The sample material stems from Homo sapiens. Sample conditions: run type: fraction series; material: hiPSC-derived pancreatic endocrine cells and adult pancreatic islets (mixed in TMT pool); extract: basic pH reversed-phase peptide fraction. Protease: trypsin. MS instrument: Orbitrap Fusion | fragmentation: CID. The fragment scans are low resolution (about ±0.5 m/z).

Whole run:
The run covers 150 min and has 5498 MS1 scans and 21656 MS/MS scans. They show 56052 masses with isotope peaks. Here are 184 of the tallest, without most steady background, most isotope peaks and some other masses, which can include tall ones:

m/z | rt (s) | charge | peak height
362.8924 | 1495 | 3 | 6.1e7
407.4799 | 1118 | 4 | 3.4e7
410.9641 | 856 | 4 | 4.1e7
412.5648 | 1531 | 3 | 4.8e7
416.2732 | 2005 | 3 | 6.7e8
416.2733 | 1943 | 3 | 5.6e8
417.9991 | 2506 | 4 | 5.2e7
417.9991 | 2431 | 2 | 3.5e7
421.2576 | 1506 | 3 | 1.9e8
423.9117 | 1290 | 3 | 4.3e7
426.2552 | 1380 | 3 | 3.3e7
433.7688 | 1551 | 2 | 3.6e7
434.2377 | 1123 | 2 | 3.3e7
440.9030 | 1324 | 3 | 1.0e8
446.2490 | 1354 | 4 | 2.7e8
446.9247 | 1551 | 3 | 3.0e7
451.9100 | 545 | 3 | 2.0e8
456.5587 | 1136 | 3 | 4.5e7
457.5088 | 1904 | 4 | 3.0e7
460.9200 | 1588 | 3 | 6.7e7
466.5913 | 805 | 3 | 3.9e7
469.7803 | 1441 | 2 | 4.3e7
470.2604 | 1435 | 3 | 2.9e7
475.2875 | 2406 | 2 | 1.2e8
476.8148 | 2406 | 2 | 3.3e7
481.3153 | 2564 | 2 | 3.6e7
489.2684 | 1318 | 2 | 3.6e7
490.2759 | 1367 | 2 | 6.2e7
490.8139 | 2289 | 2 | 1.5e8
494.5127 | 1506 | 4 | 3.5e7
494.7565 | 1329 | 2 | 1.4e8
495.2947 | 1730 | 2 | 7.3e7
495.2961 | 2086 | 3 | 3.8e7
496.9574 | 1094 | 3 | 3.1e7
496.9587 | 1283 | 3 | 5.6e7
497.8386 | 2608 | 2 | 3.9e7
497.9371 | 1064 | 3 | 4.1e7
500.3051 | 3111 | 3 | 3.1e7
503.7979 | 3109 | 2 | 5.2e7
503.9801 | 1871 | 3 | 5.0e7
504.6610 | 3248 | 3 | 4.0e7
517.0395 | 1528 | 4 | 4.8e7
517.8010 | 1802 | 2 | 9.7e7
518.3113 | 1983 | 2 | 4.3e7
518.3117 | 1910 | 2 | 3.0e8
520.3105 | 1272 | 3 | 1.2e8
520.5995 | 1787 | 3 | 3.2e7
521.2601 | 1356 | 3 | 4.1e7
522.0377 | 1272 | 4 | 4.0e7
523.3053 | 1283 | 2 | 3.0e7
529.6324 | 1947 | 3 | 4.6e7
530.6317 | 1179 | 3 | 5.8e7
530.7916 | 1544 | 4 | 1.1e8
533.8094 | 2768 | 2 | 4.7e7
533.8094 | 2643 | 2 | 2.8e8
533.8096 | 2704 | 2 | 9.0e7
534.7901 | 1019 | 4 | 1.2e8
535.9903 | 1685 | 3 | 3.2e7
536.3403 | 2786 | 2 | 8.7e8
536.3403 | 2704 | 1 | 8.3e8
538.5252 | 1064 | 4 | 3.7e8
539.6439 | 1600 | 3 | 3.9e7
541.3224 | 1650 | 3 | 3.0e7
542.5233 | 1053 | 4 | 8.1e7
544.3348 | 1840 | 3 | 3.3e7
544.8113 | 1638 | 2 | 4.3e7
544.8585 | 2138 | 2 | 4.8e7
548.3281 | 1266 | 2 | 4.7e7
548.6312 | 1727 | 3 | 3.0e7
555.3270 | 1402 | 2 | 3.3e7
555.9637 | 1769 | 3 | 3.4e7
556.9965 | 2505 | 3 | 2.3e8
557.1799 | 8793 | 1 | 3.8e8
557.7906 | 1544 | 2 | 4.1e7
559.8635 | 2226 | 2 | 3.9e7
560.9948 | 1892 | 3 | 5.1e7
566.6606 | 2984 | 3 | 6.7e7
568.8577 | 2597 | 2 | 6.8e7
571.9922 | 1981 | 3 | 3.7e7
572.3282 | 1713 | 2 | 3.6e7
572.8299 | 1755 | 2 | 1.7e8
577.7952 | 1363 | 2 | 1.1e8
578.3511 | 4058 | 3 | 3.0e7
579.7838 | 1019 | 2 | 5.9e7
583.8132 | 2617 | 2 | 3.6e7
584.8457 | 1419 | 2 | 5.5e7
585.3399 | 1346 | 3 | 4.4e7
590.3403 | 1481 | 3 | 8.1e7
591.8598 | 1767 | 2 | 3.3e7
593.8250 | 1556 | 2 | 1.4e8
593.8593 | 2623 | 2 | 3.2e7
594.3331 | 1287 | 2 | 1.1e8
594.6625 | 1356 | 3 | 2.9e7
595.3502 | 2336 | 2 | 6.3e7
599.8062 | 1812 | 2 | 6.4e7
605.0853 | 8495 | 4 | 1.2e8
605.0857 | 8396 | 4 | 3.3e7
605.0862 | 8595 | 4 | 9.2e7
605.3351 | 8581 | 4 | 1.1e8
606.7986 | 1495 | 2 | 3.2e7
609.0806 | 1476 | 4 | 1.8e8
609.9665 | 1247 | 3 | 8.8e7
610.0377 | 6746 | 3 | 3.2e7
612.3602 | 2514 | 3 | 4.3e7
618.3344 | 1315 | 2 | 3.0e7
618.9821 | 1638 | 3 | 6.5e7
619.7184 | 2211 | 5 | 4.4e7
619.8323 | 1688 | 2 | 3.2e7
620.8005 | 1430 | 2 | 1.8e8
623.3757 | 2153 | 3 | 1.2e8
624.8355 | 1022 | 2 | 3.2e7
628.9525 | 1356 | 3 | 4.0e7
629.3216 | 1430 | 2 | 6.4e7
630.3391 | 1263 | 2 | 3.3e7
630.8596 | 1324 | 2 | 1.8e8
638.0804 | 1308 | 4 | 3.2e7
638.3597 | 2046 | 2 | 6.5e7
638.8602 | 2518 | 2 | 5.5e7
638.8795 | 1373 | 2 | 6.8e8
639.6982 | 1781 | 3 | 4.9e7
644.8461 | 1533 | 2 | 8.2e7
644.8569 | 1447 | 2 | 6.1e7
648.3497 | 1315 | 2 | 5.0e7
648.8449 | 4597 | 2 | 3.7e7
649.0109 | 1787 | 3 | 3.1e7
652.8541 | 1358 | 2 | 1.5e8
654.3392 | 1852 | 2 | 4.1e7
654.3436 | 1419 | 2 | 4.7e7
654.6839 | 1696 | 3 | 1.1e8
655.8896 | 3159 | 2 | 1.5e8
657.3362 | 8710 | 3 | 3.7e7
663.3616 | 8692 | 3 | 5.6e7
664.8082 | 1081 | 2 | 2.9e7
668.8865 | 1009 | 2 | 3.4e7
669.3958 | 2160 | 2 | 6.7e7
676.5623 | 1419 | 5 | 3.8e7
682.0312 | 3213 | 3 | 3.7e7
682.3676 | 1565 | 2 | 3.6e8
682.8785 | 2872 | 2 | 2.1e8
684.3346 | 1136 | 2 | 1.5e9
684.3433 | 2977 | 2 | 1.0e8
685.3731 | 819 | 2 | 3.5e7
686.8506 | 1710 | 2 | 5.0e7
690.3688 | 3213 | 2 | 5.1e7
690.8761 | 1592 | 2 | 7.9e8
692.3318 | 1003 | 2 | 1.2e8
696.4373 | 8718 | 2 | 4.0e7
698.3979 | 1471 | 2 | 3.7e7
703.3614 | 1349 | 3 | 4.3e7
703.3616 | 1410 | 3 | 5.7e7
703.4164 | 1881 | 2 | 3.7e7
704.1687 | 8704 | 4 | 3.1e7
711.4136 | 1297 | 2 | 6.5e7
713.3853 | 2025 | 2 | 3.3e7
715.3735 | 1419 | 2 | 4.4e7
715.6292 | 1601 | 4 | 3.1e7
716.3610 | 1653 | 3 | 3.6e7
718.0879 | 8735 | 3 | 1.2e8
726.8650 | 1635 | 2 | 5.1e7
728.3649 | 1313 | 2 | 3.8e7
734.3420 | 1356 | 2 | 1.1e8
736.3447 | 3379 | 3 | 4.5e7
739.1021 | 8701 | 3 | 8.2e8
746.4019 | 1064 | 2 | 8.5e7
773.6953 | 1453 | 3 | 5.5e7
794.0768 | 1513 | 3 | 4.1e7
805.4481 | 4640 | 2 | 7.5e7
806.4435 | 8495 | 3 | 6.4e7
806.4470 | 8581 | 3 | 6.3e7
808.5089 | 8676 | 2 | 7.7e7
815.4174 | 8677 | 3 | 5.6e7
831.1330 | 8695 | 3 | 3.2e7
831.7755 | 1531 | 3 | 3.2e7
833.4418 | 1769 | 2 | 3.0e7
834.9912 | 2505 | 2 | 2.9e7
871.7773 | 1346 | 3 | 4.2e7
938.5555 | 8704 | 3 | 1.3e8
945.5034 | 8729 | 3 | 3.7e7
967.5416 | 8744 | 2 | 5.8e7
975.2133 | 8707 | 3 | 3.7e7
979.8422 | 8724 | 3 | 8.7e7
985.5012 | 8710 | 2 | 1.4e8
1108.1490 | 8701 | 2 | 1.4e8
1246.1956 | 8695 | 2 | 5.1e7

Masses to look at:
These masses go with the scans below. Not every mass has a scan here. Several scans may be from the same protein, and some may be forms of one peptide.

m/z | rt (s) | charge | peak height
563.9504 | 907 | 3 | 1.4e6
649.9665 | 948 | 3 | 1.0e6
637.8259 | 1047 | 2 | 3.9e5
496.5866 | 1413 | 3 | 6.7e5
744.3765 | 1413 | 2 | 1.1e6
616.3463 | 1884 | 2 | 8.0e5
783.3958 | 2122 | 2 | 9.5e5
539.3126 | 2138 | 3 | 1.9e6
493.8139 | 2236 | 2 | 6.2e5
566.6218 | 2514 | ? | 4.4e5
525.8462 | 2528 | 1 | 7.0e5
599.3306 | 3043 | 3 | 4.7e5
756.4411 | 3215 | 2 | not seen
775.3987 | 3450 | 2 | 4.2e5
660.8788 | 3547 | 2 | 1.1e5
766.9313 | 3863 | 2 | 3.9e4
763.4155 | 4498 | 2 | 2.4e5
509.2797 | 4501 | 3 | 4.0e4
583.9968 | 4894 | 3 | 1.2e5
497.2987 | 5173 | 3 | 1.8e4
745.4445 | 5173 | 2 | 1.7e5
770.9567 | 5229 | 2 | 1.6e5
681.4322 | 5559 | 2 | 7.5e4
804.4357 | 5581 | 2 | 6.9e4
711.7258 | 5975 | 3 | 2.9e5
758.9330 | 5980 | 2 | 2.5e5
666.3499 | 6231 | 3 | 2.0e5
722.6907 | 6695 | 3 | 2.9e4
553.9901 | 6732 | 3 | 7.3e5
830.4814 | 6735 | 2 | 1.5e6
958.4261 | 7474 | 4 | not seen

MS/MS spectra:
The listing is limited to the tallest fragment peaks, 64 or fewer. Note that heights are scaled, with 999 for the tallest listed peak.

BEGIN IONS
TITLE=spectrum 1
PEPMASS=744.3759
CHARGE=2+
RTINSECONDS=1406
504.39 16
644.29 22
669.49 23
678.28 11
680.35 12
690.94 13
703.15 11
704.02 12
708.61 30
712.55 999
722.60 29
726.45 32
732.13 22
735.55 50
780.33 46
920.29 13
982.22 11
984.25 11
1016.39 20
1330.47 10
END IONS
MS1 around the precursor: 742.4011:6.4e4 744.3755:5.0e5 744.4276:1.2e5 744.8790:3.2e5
Best candidate: [TMT6plex]-M[Oxidation]ESDFEQK[TMT6plex]
How sure: strong
Source protein: Protein diaphanous homolog 1 (DIAPH1, O60610)
Peak identities: {"735.55": "precursor-H2O++", "780.33": "y4", "984.25": "b6"}

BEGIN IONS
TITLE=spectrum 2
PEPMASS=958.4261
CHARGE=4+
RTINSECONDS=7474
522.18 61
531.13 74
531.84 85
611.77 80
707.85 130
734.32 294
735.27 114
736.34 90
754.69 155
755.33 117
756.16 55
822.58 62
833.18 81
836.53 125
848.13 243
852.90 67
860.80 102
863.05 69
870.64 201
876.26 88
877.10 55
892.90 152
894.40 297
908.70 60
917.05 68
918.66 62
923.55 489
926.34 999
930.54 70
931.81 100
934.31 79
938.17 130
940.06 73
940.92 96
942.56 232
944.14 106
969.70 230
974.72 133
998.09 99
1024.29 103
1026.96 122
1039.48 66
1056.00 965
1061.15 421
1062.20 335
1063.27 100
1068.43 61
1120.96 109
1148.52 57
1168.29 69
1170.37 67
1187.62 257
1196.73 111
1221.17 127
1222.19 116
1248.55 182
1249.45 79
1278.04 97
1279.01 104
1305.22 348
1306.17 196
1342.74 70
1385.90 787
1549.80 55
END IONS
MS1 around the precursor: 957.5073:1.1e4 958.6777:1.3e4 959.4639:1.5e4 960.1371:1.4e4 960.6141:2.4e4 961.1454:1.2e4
Best candidate: [TMT6plex]-QEC[Carbamidomethyl]C[Carbamidomethyl]C[Carbamidomethyl]ALK[TMT6plex]GEGWGDPC[Carbamidomethyl]ELC[Carbamidomethyl]PTEPDEAFR at M+1
How sure: strong
Source protein: Fibrillin-1 (FBN1, P35555)
Peak identities: {"531.13": "y9++", "734.32": "y6", "735.27": "y6 isotope", "754.69": "b8++", "848.13": "b10++", "860.80": "y14++", "863.05": "y7", "876.26": "b11++", "918.66": "y15++", "969.70": "b12++", "998.09": "b13++", "1061.15": "y9", "1062.20": "y9 isotope", "1068.43": "y18++", "1221.17": "y10", "1222.19": "y10 isotope", "1248.55": "b17++", "1305.22": "b18++"}

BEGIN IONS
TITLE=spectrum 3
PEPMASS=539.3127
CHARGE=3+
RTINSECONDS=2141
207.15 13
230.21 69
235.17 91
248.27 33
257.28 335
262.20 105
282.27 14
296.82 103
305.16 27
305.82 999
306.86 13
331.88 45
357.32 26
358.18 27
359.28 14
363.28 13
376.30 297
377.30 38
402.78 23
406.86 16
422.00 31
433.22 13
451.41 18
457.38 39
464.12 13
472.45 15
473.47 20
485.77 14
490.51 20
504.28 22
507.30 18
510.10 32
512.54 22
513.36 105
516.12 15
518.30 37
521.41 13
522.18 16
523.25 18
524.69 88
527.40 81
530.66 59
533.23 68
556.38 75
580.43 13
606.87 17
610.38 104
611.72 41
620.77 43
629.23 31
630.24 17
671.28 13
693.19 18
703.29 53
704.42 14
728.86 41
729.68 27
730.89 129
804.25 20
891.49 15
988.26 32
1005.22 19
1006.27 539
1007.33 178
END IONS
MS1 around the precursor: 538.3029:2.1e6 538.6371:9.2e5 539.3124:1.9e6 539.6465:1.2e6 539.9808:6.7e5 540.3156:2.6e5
Best candidate: [TMT6plex]-QVVFTSDPHK[TMT6plex]
How sure: very strong
Source protein: Cell surface hyaluronidase CEMIP2 (CEMIP2, Q9UHN6)
Peak identities: {"257.28": "y2++", "376.30": "y1", "377.30": "y1 isotope", "402.78": "b5++", "513.36": "y2", "556.38": "b3", "610.38": "y3", "891.49": "b6"}

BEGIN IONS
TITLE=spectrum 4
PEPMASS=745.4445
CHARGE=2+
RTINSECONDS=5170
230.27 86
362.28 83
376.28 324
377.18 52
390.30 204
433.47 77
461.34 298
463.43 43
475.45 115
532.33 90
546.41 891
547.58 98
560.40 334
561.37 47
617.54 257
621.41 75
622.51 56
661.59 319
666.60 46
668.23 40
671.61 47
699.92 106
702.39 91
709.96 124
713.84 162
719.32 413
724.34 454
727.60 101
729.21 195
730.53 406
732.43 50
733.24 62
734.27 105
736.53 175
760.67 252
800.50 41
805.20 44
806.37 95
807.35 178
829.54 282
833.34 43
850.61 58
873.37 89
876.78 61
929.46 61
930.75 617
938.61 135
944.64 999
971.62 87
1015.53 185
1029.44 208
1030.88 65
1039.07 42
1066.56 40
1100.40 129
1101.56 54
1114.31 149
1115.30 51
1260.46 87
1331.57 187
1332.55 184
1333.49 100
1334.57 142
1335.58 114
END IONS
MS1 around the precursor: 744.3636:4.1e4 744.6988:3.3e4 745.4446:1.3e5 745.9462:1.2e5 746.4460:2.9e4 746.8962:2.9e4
Best candidate: [TMT6plex]-C[Carbamidomethyl]AVGLVDAVK[TMT6plex]
How sure: very strong
Source protein: Conserved oligomeric Golgi complex subunit 1 (COG1, Q8WTW3)
Peak identities: {"362.28": "a1", "376.28": "y1", "377.18": "y1 isotope", "390.30": "b1", "433.47": "a2", "461.34": "b2", "475.45": "y2", "532.33": "a3", "546.41": "y3", "547.58": "y3 isotope", "560.40": "b3", "561.37": "b3 isotope", "617.54": "b4", "661.59": "y4", "730.53": "b5", "736.53": "precursor-H2O++", "760.67": "y5", "829.54": "b6", "930.75": "y7", "944.64": "b7", "1015.53": "b8"}

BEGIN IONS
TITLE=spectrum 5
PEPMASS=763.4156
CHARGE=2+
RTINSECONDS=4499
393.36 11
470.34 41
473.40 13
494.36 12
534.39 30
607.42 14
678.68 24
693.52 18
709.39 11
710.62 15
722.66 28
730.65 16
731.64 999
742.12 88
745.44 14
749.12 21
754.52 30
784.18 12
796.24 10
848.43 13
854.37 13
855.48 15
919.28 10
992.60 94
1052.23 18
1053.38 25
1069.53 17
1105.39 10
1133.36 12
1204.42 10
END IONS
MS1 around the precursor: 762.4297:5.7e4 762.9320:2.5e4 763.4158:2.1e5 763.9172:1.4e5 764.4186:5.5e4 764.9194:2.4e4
Best candidate: [TMT6plex]-YTLAAQDLVM[Oxidation]R
How sure: very strong
Source protein: Protein phosphatase 1H (PPM1H, Q9ULR3)
Peak identities: {"534.39": "y4", "678.68": "b4", "731.64": "b5-H2O", "754.52": "precursor-H2O++", "992.60": "b7"}

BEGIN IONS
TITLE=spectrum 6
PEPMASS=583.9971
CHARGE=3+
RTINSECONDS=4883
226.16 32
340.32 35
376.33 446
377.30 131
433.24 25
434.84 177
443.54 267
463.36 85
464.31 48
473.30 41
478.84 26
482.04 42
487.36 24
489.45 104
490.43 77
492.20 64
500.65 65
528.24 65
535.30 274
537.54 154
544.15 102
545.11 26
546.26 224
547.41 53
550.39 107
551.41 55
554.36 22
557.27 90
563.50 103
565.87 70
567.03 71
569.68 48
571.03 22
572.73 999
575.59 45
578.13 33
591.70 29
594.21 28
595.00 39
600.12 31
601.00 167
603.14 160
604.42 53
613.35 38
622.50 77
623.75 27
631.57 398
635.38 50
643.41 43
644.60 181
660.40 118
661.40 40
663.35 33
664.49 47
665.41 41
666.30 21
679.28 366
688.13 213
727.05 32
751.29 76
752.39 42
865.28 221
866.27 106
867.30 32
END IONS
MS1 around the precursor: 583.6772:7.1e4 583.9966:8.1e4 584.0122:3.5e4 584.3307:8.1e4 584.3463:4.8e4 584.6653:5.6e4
Best candidate: [TMT6plex]-NFLM[Oxidation]NPQNGLK[TMT6plex]
How sure: very strong
Source protein: Ubiquitin-like domain-containing CTD phosphatase 1 (UBLCP1, Q8WVY7)
Peak identities: {"376.33": "y1", "377.30": "y1 isotope", "443.54": "y6++", "463.36": "a2", "489.45": "y2", "546.26": "y3 or b7++", "603.14": "b8++", "604.42": "b3", "631.57": "b9++", "660.40": "y4", "661.40": "y4 isotope", "679.28": "b10-H2O++", "688.13": "b10++", "751.29": "b4", "752.39": "b4 isotope", "865.28": "b5", "866.27": "b5 isotope"}

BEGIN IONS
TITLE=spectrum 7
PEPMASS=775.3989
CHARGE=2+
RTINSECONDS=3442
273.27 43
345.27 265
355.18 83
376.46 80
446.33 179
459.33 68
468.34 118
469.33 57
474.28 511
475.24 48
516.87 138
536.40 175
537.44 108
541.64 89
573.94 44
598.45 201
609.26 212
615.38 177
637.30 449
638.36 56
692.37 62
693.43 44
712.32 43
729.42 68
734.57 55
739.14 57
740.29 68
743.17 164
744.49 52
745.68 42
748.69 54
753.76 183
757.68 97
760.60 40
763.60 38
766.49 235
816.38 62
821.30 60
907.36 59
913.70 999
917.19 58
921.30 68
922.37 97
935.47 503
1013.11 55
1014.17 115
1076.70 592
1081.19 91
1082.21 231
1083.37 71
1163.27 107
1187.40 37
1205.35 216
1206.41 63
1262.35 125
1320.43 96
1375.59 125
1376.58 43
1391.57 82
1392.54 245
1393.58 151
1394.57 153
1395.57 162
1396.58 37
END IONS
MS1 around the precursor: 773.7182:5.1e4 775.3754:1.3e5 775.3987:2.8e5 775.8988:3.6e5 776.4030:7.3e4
Best candidate: [TMT6plex]-DEYPSNPMVLR
How sure: very strong
Source protein: Cell surface hyaluronidase CEMIP2 (CEMIP2, Q9UHN6)
Peak identities: {"345.27": "b1", "446.33": "a2", "474.28": "b2", "475.24": "b2 isotope", "598.45": "y5-NH3", "609.26": "a3", "615.38": "y5", "637.30": "b3", "638.36": "b3 isotope", "712.32": "y6-NH3", "729.42": "y6", "734.57": "b4", "766.49": "precursor-H2O++", "816.38": "y7", "821.30": "b5", "913.70": "y8", "935.47": "b6", "1076.70": "y9", "1375.59": "b10", "1376.58": "b10 isotope"}

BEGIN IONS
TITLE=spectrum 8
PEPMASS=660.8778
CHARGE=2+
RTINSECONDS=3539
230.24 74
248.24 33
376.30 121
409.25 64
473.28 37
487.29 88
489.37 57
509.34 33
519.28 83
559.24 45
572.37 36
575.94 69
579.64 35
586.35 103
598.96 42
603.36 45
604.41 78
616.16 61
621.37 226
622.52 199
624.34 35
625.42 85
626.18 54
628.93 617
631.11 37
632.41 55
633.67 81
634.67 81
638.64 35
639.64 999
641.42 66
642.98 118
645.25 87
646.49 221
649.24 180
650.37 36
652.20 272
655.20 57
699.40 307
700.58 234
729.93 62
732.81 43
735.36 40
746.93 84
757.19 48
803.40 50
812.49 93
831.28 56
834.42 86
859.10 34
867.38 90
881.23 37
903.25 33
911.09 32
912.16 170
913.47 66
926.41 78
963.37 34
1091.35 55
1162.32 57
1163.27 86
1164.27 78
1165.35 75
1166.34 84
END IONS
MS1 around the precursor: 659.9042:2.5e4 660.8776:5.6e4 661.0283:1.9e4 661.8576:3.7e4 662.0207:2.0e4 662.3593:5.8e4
Best candidate: [TMT6plex]-GAEVILNYGR
How sure: very strong
Source protein: Protein YAE1 homolog (YAE1, Q9NRH1)
Peak identities: {"487.29": "b3", "586.35": "b4", "652.20": "precursor-H2O++", "699.40": "b5", "735.36": "y6", "812.49": "b6", "834.42": "y7", "926.41": "b7"}

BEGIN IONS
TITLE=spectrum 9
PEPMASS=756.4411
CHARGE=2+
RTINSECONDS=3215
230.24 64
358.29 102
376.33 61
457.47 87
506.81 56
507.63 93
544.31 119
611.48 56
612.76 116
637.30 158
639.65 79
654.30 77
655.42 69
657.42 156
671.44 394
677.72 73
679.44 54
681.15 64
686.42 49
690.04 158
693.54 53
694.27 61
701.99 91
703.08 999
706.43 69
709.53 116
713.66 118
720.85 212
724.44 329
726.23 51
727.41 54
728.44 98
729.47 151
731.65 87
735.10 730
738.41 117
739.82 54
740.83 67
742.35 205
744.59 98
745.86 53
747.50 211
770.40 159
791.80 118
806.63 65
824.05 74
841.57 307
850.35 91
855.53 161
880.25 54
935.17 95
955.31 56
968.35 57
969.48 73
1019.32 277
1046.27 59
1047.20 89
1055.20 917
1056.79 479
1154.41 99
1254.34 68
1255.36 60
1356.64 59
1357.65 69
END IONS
Best candidate: [TMT6plex]-QVSLIAPPQSSR
How sure: very strong
Source protein: Isoform 6 of Zinc finger protein 64 (ZFP64, Q9NTW7-4) (or a close relative)
Peak identities: {"358.29": "b1", "457.47": "b2", "544.31": "b3", "654.30": "y6-NH3", "657.42": "b4", "671.44": "y6", "742.35": "y7", "747.50": "precursor-H2O++", "770.40": "b5", "841.57": "b6", "855.53": "y8", "1055.20": "y10", "1154.41": "y11"}

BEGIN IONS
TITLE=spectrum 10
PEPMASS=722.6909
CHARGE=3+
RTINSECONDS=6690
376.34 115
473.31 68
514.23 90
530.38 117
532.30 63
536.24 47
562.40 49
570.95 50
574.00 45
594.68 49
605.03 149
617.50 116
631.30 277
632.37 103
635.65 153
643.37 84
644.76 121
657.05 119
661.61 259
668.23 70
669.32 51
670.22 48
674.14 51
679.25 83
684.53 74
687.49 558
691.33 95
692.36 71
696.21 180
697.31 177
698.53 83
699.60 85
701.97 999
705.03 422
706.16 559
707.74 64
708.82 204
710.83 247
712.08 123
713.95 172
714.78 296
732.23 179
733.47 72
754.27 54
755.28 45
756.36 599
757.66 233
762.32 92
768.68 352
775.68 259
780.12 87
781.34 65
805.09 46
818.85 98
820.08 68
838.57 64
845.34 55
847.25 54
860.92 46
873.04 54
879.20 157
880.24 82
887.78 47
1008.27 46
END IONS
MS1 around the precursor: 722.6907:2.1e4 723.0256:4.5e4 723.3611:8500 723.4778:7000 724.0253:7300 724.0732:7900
Best candidate: [TMT6plex]-NGEIIPMSSEFTPETER
How sure: very strong
Source protein: Protein phosphatase 1H (PPM1H, Q9ULR3)
Peak identities: {"530.38": "b3", "536.24": "b8++", "631.30": "y5", "632.37": "y5 isotope", "643.37": "b4", "644.76": "b10++", "706.16": "y12++", "708.82": "b11-H2O++", "732.23": "y6", "756.36": "b5", "762.32": "y13++", "768.68": "b12++", "818.85": "y14++", "879.20": "y7", "880.24": "y7 isotope", "1008.27": "y8"}

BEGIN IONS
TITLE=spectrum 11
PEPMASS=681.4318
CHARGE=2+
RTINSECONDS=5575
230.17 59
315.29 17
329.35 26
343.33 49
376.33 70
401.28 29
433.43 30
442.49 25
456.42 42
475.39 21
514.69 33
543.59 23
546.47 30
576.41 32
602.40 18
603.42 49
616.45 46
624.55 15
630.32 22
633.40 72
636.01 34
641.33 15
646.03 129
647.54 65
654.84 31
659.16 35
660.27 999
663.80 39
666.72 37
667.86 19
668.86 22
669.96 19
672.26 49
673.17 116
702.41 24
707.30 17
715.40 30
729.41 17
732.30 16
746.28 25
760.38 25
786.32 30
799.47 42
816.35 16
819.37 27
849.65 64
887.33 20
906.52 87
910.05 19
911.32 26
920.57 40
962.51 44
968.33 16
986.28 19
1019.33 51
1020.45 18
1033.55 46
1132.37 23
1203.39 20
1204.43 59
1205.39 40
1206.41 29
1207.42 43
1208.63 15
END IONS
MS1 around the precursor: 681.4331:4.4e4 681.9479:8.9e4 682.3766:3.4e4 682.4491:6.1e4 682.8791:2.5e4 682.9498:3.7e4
Best candidate: [TMT6plex]-LIC[Carbamidomethyl]VATVK[TMT6plex]
How sure: very strong
Source protein: Lethal(3)malignant brain tumor-like protein 2 (L3MBTL2, Q969R5)
Peak identities: {"315.29": "a1", "343.33": "b1", "376.33": "y1", "456.42": "b2", "475.39": "y2", "576.41": "y3", "616.45": "b3", "647.54": "y4", "715.40": "b4", "906.52": "y6"}

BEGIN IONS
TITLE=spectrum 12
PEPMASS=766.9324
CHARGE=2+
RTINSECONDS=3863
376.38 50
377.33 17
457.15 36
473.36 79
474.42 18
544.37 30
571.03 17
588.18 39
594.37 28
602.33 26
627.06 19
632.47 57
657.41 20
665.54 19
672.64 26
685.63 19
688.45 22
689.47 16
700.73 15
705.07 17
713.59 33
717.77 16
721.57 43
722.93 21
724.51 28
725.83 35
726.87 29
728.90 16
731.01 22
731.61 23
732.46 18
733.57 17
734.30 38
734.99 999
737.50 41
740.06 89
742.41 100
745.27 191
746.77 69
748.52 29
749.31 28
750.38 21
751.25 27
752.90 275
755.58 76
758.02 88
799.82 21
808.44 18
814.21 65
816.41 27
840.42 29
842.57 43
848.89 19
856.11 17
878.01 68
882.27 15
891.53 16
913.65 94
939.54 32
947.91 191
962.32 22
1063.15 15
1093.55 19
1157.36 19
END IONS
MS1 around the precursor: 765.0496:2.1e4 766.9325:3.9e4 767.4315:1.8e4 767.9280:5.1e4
Best candidate: [TMT6plex]-FYSM[Oxidation]AAQIK[TMT6plex]
How sure: strong
Source protein: Conserved oligomeric Golgi complex subunit 1 (COG1, Q8WTW3)
Peak identities: {"376.38": "y1", "688.45": "y4", "742.41": "y5-NH3", "758.02": "precursor-H2O++"}

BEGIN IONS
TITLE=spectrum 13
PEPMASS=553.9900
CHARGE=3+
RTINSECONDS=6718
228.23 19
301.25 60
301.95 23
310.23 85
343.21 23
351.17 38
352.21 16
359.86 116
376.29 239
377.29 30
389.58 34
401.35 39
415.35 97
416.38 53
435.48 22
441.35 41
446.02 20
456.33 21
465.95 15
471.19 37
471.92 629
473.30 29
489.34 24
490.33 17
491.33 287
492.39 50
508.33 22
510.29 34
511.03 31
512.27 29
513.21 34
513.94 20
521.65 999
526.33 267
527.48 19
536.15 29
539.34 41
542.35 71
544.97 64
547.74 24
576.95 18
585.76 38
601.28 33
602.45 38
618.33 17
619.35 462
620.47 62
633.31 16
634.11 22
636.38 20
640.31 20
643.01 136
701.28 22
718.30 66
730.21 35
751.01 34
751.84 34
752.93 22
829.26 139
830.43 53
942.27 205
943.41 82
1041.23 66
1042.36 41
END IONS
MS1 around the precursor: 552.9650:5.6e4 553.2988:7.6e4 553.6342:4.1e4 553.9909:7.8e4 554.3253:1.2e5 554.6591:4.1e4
Best candidate: [TMT6plex]-EELEVLVQDK[TMT6plex]
How sure: very strong
Source protein: Dihydropyrimidinase-related protein 1 (CRMP1, Q14194)
Peak identities: {"310.23": "y3++", "359.86": "y4++", "376.29": "y1", "377.29": "y1 isotope", "415.35": "b5++", "471.92": "b6++", "491.33": "y2", "492.39": "y2 isotope", "521.65": "b7++", "619.35": "y3", "620.47": "y3 isotope", "643.01": "b9++", "701.28": "y4-NH3", "718.30": "y4", "730.21": "b4", "829.26": "b5", "830.43": "b5 isotope", "942.27": "b6", "943.41": "b6 isotope"}

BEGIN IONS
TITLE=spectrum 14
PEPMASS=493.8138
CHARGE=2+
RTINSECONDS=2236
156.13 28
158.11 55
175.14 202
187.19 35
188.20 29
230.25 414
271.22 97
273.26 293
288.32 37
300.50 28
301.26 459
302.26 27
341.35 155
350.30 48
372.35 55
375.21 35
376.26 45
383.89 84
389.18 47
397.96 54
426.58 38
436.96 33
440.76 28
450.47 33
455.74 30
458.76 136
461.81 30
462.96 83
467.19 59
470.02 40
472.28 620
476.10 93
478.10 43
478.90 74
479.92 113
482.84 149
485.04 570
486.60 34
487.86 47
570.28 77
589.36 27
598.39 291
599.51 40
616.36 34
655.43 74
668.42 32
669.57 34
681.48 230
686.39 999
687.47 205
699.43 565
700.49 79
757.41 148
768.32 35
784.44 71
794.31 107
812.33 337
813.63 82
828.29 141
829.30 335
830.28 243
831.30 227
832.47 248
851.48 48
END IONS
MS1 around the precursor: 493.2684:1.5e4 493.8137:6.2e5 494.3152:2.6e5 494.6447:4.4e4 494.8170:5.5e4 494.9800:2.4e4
Best candidate: [TMT6plex]-APSLTLR
How sure: very strong
Source protein: TLC domain-containing protein 3A (TLCD3A, Q8TBR7)
Peak identities: {"158.11": "y1-NH3", "175.14": "y1", "271.22": "y2-NH3", "273.26": "a1", "288.32": "y2", "301.26": "b1", "389.18": "y3", "467.19": "b3-H2O", "485.04": "precursor-H2O++", "589.36": "y5", "598.39": "b4", "599.51": "b4 isotope", "668.42": "y6-H2O", "681.48": "b5-H2O", "686.39": "y6", "687.47": "y6 isotope", "699.43": "b5", "700.49": "b5 isotope"}

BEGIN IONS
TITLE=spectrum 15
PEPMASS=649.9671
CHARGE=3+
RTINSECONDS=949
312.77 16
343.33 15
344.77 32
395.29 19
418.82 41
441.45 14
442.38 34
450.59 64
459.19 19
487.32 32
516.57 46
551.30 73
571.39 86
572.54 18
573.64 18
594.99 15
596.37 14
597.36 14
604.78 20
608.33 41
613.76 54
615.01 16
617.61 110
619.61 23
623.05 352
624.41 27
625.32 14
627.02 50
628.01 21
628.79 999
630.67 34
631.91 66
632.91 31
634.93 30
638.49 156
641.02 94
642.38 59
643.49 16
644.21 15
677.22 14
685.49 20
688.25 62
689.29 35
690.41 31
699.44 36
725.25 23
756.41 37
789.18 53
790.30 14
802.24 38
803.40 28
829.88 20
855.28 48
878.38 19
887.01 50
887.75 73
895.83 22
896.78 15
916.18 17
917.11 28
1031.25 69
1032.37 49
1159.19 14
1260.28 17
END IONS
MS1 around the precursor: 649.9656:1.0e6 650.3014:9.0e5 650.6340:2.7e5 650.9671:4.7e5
Best candidate: [TMT6plex]-LVEAC[Carbamidomethyl]NDQTHNM[Oxidation]DR
How sure: very strong
Source protein: Myotubularin-related protein 9 (MTMR9, Q96QG7)
Peak identities: {"442.38": "b2", "551.30": "y4", "571.39": "b3", "572.54": "b3 isotope", "624.41": "b4-H2O", "625.32": "b4-H2O isotope", "642.38": "b4", "643.49": "b4 isotope", "688.25": "y5", "699.44": "b10++", "756.41": "b11++", "789.18": "y6", "790.30": "y6 isotope", "802.24": "b5", "829.88": "b12++"}

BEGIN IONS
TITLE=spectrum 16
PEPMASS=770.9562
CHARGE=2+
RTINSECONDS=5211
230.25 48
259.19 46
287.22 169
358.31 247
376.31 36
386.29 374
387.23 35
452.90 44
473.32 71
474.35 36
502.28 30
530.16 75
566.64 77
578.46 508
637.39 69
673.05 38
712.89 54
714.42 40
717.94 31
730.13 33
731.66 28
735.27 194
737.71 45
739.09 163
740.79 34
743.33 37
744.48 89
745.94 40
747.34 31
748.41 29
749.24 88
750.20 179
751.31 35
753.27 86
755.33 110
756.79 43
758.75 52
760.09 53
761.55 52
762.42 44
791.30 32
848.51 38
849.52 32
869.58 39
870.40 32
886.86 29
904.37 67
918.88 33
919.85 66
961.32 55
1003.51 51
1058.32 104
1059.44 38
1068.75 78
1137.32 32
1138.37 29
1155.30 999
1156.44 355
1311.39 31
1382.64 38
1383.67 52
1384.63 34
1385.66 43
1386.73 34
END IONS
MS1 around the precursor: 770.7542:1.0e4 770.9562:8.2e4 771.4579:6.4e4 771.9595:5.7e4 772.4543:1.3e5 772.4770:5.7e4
Best candidate: [TMT6plex]-GVPPGPGLVYVTR
How sure: very strong
Source protein: Alpha-L-iduronidase (IDUA, P35475)
Peak identities: {"287.22": "b1", "358.31": "a2", "386.29": "b2", "387.23": "b2 isotope", "578.46": "y11++", "750.20": "y6", "751.31": "y6 isotope", "791.30": "b7", "961.32": "y9", "1003.51": "b9", "1058.32": "y10", "1059.44": "y10 isotope", "1155.30": "y11", "1156.44": "y11 isotope"}

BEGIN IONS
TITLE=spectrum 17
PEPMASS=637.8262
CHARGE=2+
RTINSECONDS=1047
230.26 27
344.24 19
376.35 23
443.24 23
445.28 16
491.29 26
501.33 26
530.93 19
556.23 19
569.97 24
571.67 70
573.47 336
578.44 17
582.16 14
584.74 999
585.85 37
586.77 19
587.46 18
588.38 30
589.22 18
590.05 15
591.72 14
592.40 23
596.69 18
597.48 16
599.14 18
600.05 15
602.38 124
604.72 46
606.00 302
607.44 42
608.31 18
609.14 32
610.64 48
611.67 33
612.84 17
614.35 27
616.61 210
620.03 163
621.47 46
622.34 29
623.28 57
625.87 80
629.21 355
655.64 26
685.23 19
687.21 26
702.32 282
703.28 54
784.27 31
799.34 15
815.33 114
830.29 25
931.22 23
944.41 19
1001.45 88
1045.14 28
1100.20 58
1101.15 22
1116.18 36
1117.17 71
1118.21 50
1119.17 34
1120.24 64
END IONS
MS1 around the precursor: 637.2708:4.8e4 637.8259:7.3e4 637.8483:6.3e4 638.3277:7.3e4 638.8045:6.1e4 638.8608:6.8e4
Best candidate: [TMT6plex]-NNDNGAWVR
How sure: very strong
Source protein: Cell surface hyaluronidase CEMIP2 (CEMIP2, Q9UHN6)
Peak identities: {"443.24": "y3-NH3", "556.23": "b3-NH3", "573.47": "b3", "588.38": "y5", "629.21": "precursor-H2O++", "687.21": "b4", "702.32": "y6", "703.28": "y6 isotope", "815.33": "b6", "1001.45": "b7"}

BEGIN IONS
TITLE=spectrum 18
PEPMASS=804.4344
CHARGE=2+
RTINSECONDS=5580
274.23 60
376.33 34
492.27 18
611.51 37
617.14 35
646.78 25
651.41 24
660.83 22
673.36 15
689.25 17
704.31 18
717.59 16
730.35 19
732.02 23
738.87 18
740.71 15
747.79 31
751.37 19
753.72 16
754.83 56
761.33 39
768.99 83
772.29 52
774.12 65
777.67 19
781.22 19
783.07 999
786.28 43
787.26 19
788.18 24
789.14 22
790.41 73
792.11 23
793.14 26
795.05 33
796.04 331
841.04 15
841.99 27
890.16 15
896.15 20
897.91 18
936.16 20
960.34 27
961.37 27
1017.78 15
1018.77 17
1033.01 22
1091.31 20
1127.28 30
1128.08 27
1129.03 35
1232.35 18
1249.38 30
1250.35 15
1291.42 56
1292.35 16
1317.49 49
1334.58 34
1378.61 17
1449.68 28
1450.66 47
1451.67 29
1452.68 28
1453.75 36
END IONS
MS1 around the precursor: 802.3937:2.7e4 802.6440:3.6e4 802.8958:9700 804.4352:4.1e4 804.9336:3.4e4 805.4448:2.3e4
Best candidate: none found

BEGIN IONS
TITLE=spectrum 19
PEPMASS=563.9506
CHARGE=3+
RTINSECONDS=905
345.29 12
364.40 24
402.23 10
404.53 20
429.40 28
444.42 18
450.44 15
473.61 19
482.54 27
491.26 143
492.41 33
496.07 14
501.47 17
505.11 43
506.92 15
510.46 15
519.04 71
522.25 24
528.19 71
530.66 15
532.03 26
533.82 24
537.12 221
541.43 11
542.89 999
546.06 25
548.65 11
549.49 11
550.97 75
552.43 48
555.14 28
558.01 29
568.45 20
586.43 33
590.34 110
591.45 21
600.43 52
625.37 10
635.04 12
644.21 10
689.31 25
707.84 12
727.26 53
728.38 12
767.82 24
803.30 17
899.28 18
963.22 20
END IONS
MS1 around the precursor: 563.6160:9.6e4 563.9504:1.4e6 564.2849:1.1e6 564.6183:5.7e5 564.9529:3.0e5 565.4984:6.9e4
Best candidate: [TMT6plex]-AQLM[Oxidation]NC[Carbamidomethyl]HVSAGTR
How sure: very strong
Source protein: Nucleus accumbens-associated protein 1 (NACC1, Q96RE7)
Peak identities: {"364.40": "y7++", "429.40": "b2", "491.26": "y5", "492.41": "y5 isotope", "550.97": "b7++", "590.34": "y6", "591.45": "y6 isotope", "600.43": "b8++", "689.31": "b4", "727.26": "y7", "728.38": "y7 isotope"}

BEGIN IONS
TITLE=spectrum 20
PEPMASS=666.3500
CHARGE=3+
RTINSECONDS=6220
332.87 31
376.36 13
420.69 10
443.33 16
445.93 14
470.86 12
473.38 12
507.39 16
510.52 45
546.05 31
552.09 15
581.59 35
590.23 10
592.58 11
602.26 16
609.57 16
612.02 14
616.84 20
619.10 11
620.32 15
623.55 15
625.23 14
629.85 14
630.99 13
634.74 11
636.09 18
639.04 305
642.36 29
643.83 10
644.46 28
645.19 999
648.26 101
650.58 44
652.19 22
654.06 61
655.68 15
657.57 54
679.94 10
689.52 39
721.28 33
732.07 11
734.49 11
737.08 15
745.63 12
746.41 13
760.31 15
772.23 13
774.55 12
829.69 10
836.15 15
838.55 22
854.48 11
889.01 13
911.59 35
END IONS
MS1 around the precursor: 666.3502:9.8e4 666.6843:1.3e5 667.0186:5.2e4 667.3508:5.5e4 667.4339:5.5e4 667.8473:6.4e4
Best candidate: [TMT6plex]-YRDLIEAADTIGQM[Oxidation]R
How sure: very strong
Source protein: Conserved oligomeric Golgi complex subunit 1 (COG1, Q8WTW3)
Peak identities: {"332.87": "b3++", "510.52": "b6++", "581.59": "b8++", "639.04": "b9++", "689.52": "b10++", "721.28": "y6", "838.55": "b13++"}

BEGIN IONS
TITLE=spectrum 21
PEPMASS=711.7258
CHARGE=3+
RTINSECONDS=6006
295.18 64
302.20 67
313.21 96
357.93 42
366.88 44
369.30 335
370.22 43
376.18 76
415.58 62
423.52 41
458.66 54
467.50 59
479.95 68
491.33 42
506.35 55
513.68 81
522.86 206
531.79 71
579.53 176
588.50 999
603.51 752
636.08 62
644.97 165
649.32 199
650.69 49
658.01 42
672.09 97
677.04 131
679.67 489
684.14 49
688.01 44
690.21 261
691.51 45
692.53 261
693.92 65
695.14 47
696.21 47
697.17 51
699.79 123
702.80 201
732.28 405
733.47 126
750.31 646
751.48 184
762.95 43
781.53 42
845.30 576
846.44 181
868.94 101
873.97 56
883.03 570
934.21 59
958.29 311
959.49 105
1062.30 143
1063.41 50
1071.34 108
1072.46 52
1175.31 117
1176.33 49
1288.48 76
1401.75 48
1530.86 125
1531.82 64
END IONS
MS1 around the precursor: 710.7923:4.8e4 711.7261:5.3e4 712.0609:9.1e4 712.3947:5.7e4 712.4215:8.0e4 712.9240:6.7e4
Best candidate: [TMT6plex]-SFGQTPSQLLIEPHPPR
How sure: very strong
Source protein: Lipopolysaccharide-responsive and beige-like anchor protein (LRBA, P50851)
Peak identities: {"302.20": "y5++", "369.30": "y3", "370.22": "y3 isotope", "479.95": "y8++", "506.35": "y4", "522.86": "b8-H2O++", "531.79": "b8++", "579.53": "b9-H2O++", "588.50": "b9++", "603.51": "y5", "644.97": "b10++", "649.32": "b4", "692.53": "y12++ or b11-H2O++", "732.28": "y6", "733.47": "y6 isotope", "750.31": "b5", "751.48": "b5 isotope", "845.30": "y7", "846.44": "y7 isotope", "873.97": "b14-H2O++", "883.03": "b14++", "934.21": "b7", "958.29": "y8", "959.49": "y8 isotope", "1062.30": "b8", "1063.41": "b8 isotope", "1071.34": "y9", "1072.46": "y9 isotope", "1175.31": "b9", "1176.33": "b9 isotope", "1288.48": "b10", "1401.75": "b11", "1530.86": "b12", "1531.82": "b12 isotope"}

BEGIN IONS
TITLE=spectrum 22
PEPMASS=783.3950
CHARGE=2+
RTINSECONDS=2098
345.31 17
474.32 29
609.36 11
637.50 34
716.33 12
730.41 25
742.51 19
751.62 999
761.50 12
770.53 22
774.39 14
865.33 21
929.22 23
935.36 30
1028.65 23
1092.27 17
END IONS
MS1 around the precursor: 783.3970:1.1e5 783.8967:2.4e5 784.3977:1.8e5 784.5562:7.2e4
Compared with scan 7, this peptide measures about 15.99 Da heavier. Recurring here: that scan's b2, b3 and b6.
Best candidate: [TMT6plex]-DEYPSNPM[Oxidation]VLR
How sure: strong
Source protein: Cell surface hyaluronidase CEMIP2 (CEMIP2, Q9UHN6)
Peak identities: {"474.32": "b2", "609.36": "a3", "637.50": "b3", "716.33": "b4-H2O", "935.36": "b6"}

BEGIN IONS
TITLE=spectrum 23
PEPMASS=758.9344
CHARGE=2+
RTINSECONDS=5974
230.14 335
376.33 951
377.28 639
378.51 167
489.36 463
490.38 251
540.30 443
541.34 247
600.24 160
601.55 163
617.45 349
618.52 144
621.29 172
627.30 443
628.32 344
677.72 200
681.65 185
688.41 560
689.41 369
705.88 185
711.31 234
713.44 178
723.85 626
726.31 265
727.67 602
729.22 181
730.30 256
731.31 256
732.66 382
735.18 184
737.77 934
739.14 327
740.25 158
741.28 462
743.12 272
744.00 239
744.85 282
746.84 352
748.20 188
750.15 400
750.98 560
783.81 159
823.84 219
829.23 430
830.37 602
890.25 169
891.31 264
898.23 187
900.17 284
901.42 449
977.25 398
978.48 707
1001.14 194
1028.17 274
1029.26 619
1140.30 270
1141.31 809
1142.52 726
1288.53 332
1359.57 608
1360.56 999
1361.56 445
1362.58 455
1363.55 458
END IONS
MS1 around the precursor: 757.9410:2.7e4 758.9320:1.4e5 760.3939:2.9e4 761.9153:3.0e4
Best candidate: [TMT6plex]-FYSMAAQIK[TMT6plex]
How sure: very strong
Source protein: Conserved oligomeric Golgi complex subunit 1 (COG1, Q8WTW3)
Peak identities: {"376.33": "y1", "489.36": "y2", "540.30": "b2", "600.24": "y3-NH3", "617.45": "y3", "618.52": "y3 isotope", "627.30": "b3", "688.41": "y4", "730.30": "a4", "750.15": "precursor-H2O++", "829.23": "b5", "900.17": "b6", "977.25": "y7"}

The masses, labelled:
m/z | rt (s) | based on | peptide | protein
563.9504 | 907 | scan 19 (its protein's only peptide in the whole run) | [TMT6plex]-AQLM[Oxidation]NC[Carbamidomethyl]HVSAGTR | NACC1 (rests on one peptide)
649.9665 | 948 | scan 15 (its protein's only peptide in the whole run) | [TMT6plex]-LVEAC[Carbamidomethyl]NDQTHNM[Oxidation]DR | MTMR9 (rests on one peptide)
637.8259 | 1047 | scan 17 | [TMT6plex]-NNDNGAWVR | CEMIP2
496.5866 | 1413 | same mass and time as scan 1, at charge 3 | [TMT6plex]-M[Oxidation]ESDFEQK[TMT6plex] | DIAPH1
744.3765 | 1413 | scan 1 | [TMT6plex]-M[Oxidation]ESDFEQK[TMT6plex] | DIAPH1
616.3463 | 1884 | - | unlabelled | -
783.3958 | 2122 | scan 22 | [TMT6plex]-DEYPSNPM[Oxidation]VLR | CEMIP2
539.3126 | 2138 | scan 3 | [TMT6plex]-QVVFTSDPHK[TMT6plex] | CEMIP2
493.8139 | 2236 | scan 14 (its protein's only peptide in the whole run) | [TMT6plex]-APSLTLR | TLCD3A (rests on one peptide)
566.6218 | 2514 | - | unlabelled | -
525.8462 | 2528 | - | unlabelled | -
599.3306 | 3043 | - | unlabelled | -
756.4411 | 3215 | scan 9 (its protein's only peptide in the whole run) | [TMT6plex]-QVSLIAPPQSSR | ZFP64 (or a close relative) (rests on one peptide)
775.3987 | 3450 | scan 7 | [TMT6plex]-DEYPSNPMVLR | CEMIP2
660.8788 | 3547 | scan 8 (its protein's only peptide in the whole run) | [TMT6plex]-GAEVILNYGR | YAE1 (rests on one peptide)
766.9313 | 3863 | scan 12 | [TMT6plex]-FYSM[Oxidation]AAQIK[TMT6plex] | COG1
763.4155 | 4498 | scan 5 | [TMT6plex]-YTLAAQDLVM[Oxidation]R | PPM1H
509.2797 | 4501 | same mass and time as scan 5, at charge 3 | [TMT6plex]-YTLAAQDLVM[Oxidation]R | PPM1H
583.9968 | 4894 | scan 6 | [TMT6plex]-NFLM[Oxidation]NPQNGLK[TMT6plex] | UBLCP1
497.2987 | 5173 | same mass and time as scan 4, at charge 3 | [TMT6plex]-C[Carbamidomethyl]AVGLVDAVK[TMT6plex] | COG1
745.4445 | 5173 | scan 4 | [TMT6plex]-C[Carbamidomethyl]AVGLVDAVK[TMT6plex] | COG1
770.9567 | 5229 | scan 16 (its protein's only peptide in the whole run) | [TMT6plex]-GVPPGPGLVYVTR | IDUA (rests on one peptide)
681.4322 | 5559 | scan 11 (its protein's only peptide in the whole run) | [TMT6plex]-LIC[Carbamidomethyl]VATVK[TMT6plex] | L3MBTL2 (rests on one peptide)
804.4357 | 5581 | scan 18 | unlabelled | -
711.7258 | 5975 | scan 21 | [TMT6plex]-SFGQTPSQLLIEPHPPR | LRBA
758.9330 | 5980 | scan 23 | [TMT6plex]-FYSMAAQIK[TMT6plex] | COG1
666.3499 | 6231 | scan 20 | [TMT6plex]-YRDLIEAADTIGQM[Oxidation]R | COG1
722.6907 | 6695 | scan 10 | [TMT6plex]-NGEIIPMSSEFTPETER | PPM1H
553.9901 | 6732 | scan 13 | [TMT6plex]-EELEVLVQDK[TMT6plex] | CRMP1
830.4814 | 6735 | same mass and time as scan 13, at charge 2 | [TMT6plex]-EELEVLVQDK[TMT6plex] | CRMP1
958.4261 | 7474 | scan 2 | [TMT6plex]-QEC[Carbamidomethyl]C[Carbamidomethyl]C[Carbamidomethyl]ALK[TMT6plex]GEGWGDPC[Carbamidomethyl]ELC[Carbamidomethyl]PTEPDEAFR at M+1 | FBN1

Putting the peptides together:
- Scans 3, 7, 17 and 22: 3 peptides of Cell surface hyaluronidase CEMIP2 (CEMIP2, Q9UHN6). These scans cover residues 782-790, 1013-1023 and 1199-1208 of its 1383 residues.
- Scans 4, 12, 20 and 23: 3 peptides of Conserved oligomeric Golgi complex subunit 1 (COG1, Q8WTW3). These scans cover residues 56-70, 72-81 and 114-122 of its 980 residues.
- Scans 5 and 10: 2 peptides of Protein phosphatase 1H (PPM1H, Q9ULR3). These scans cover residues 296-312 and 467-477 of its 514 residues.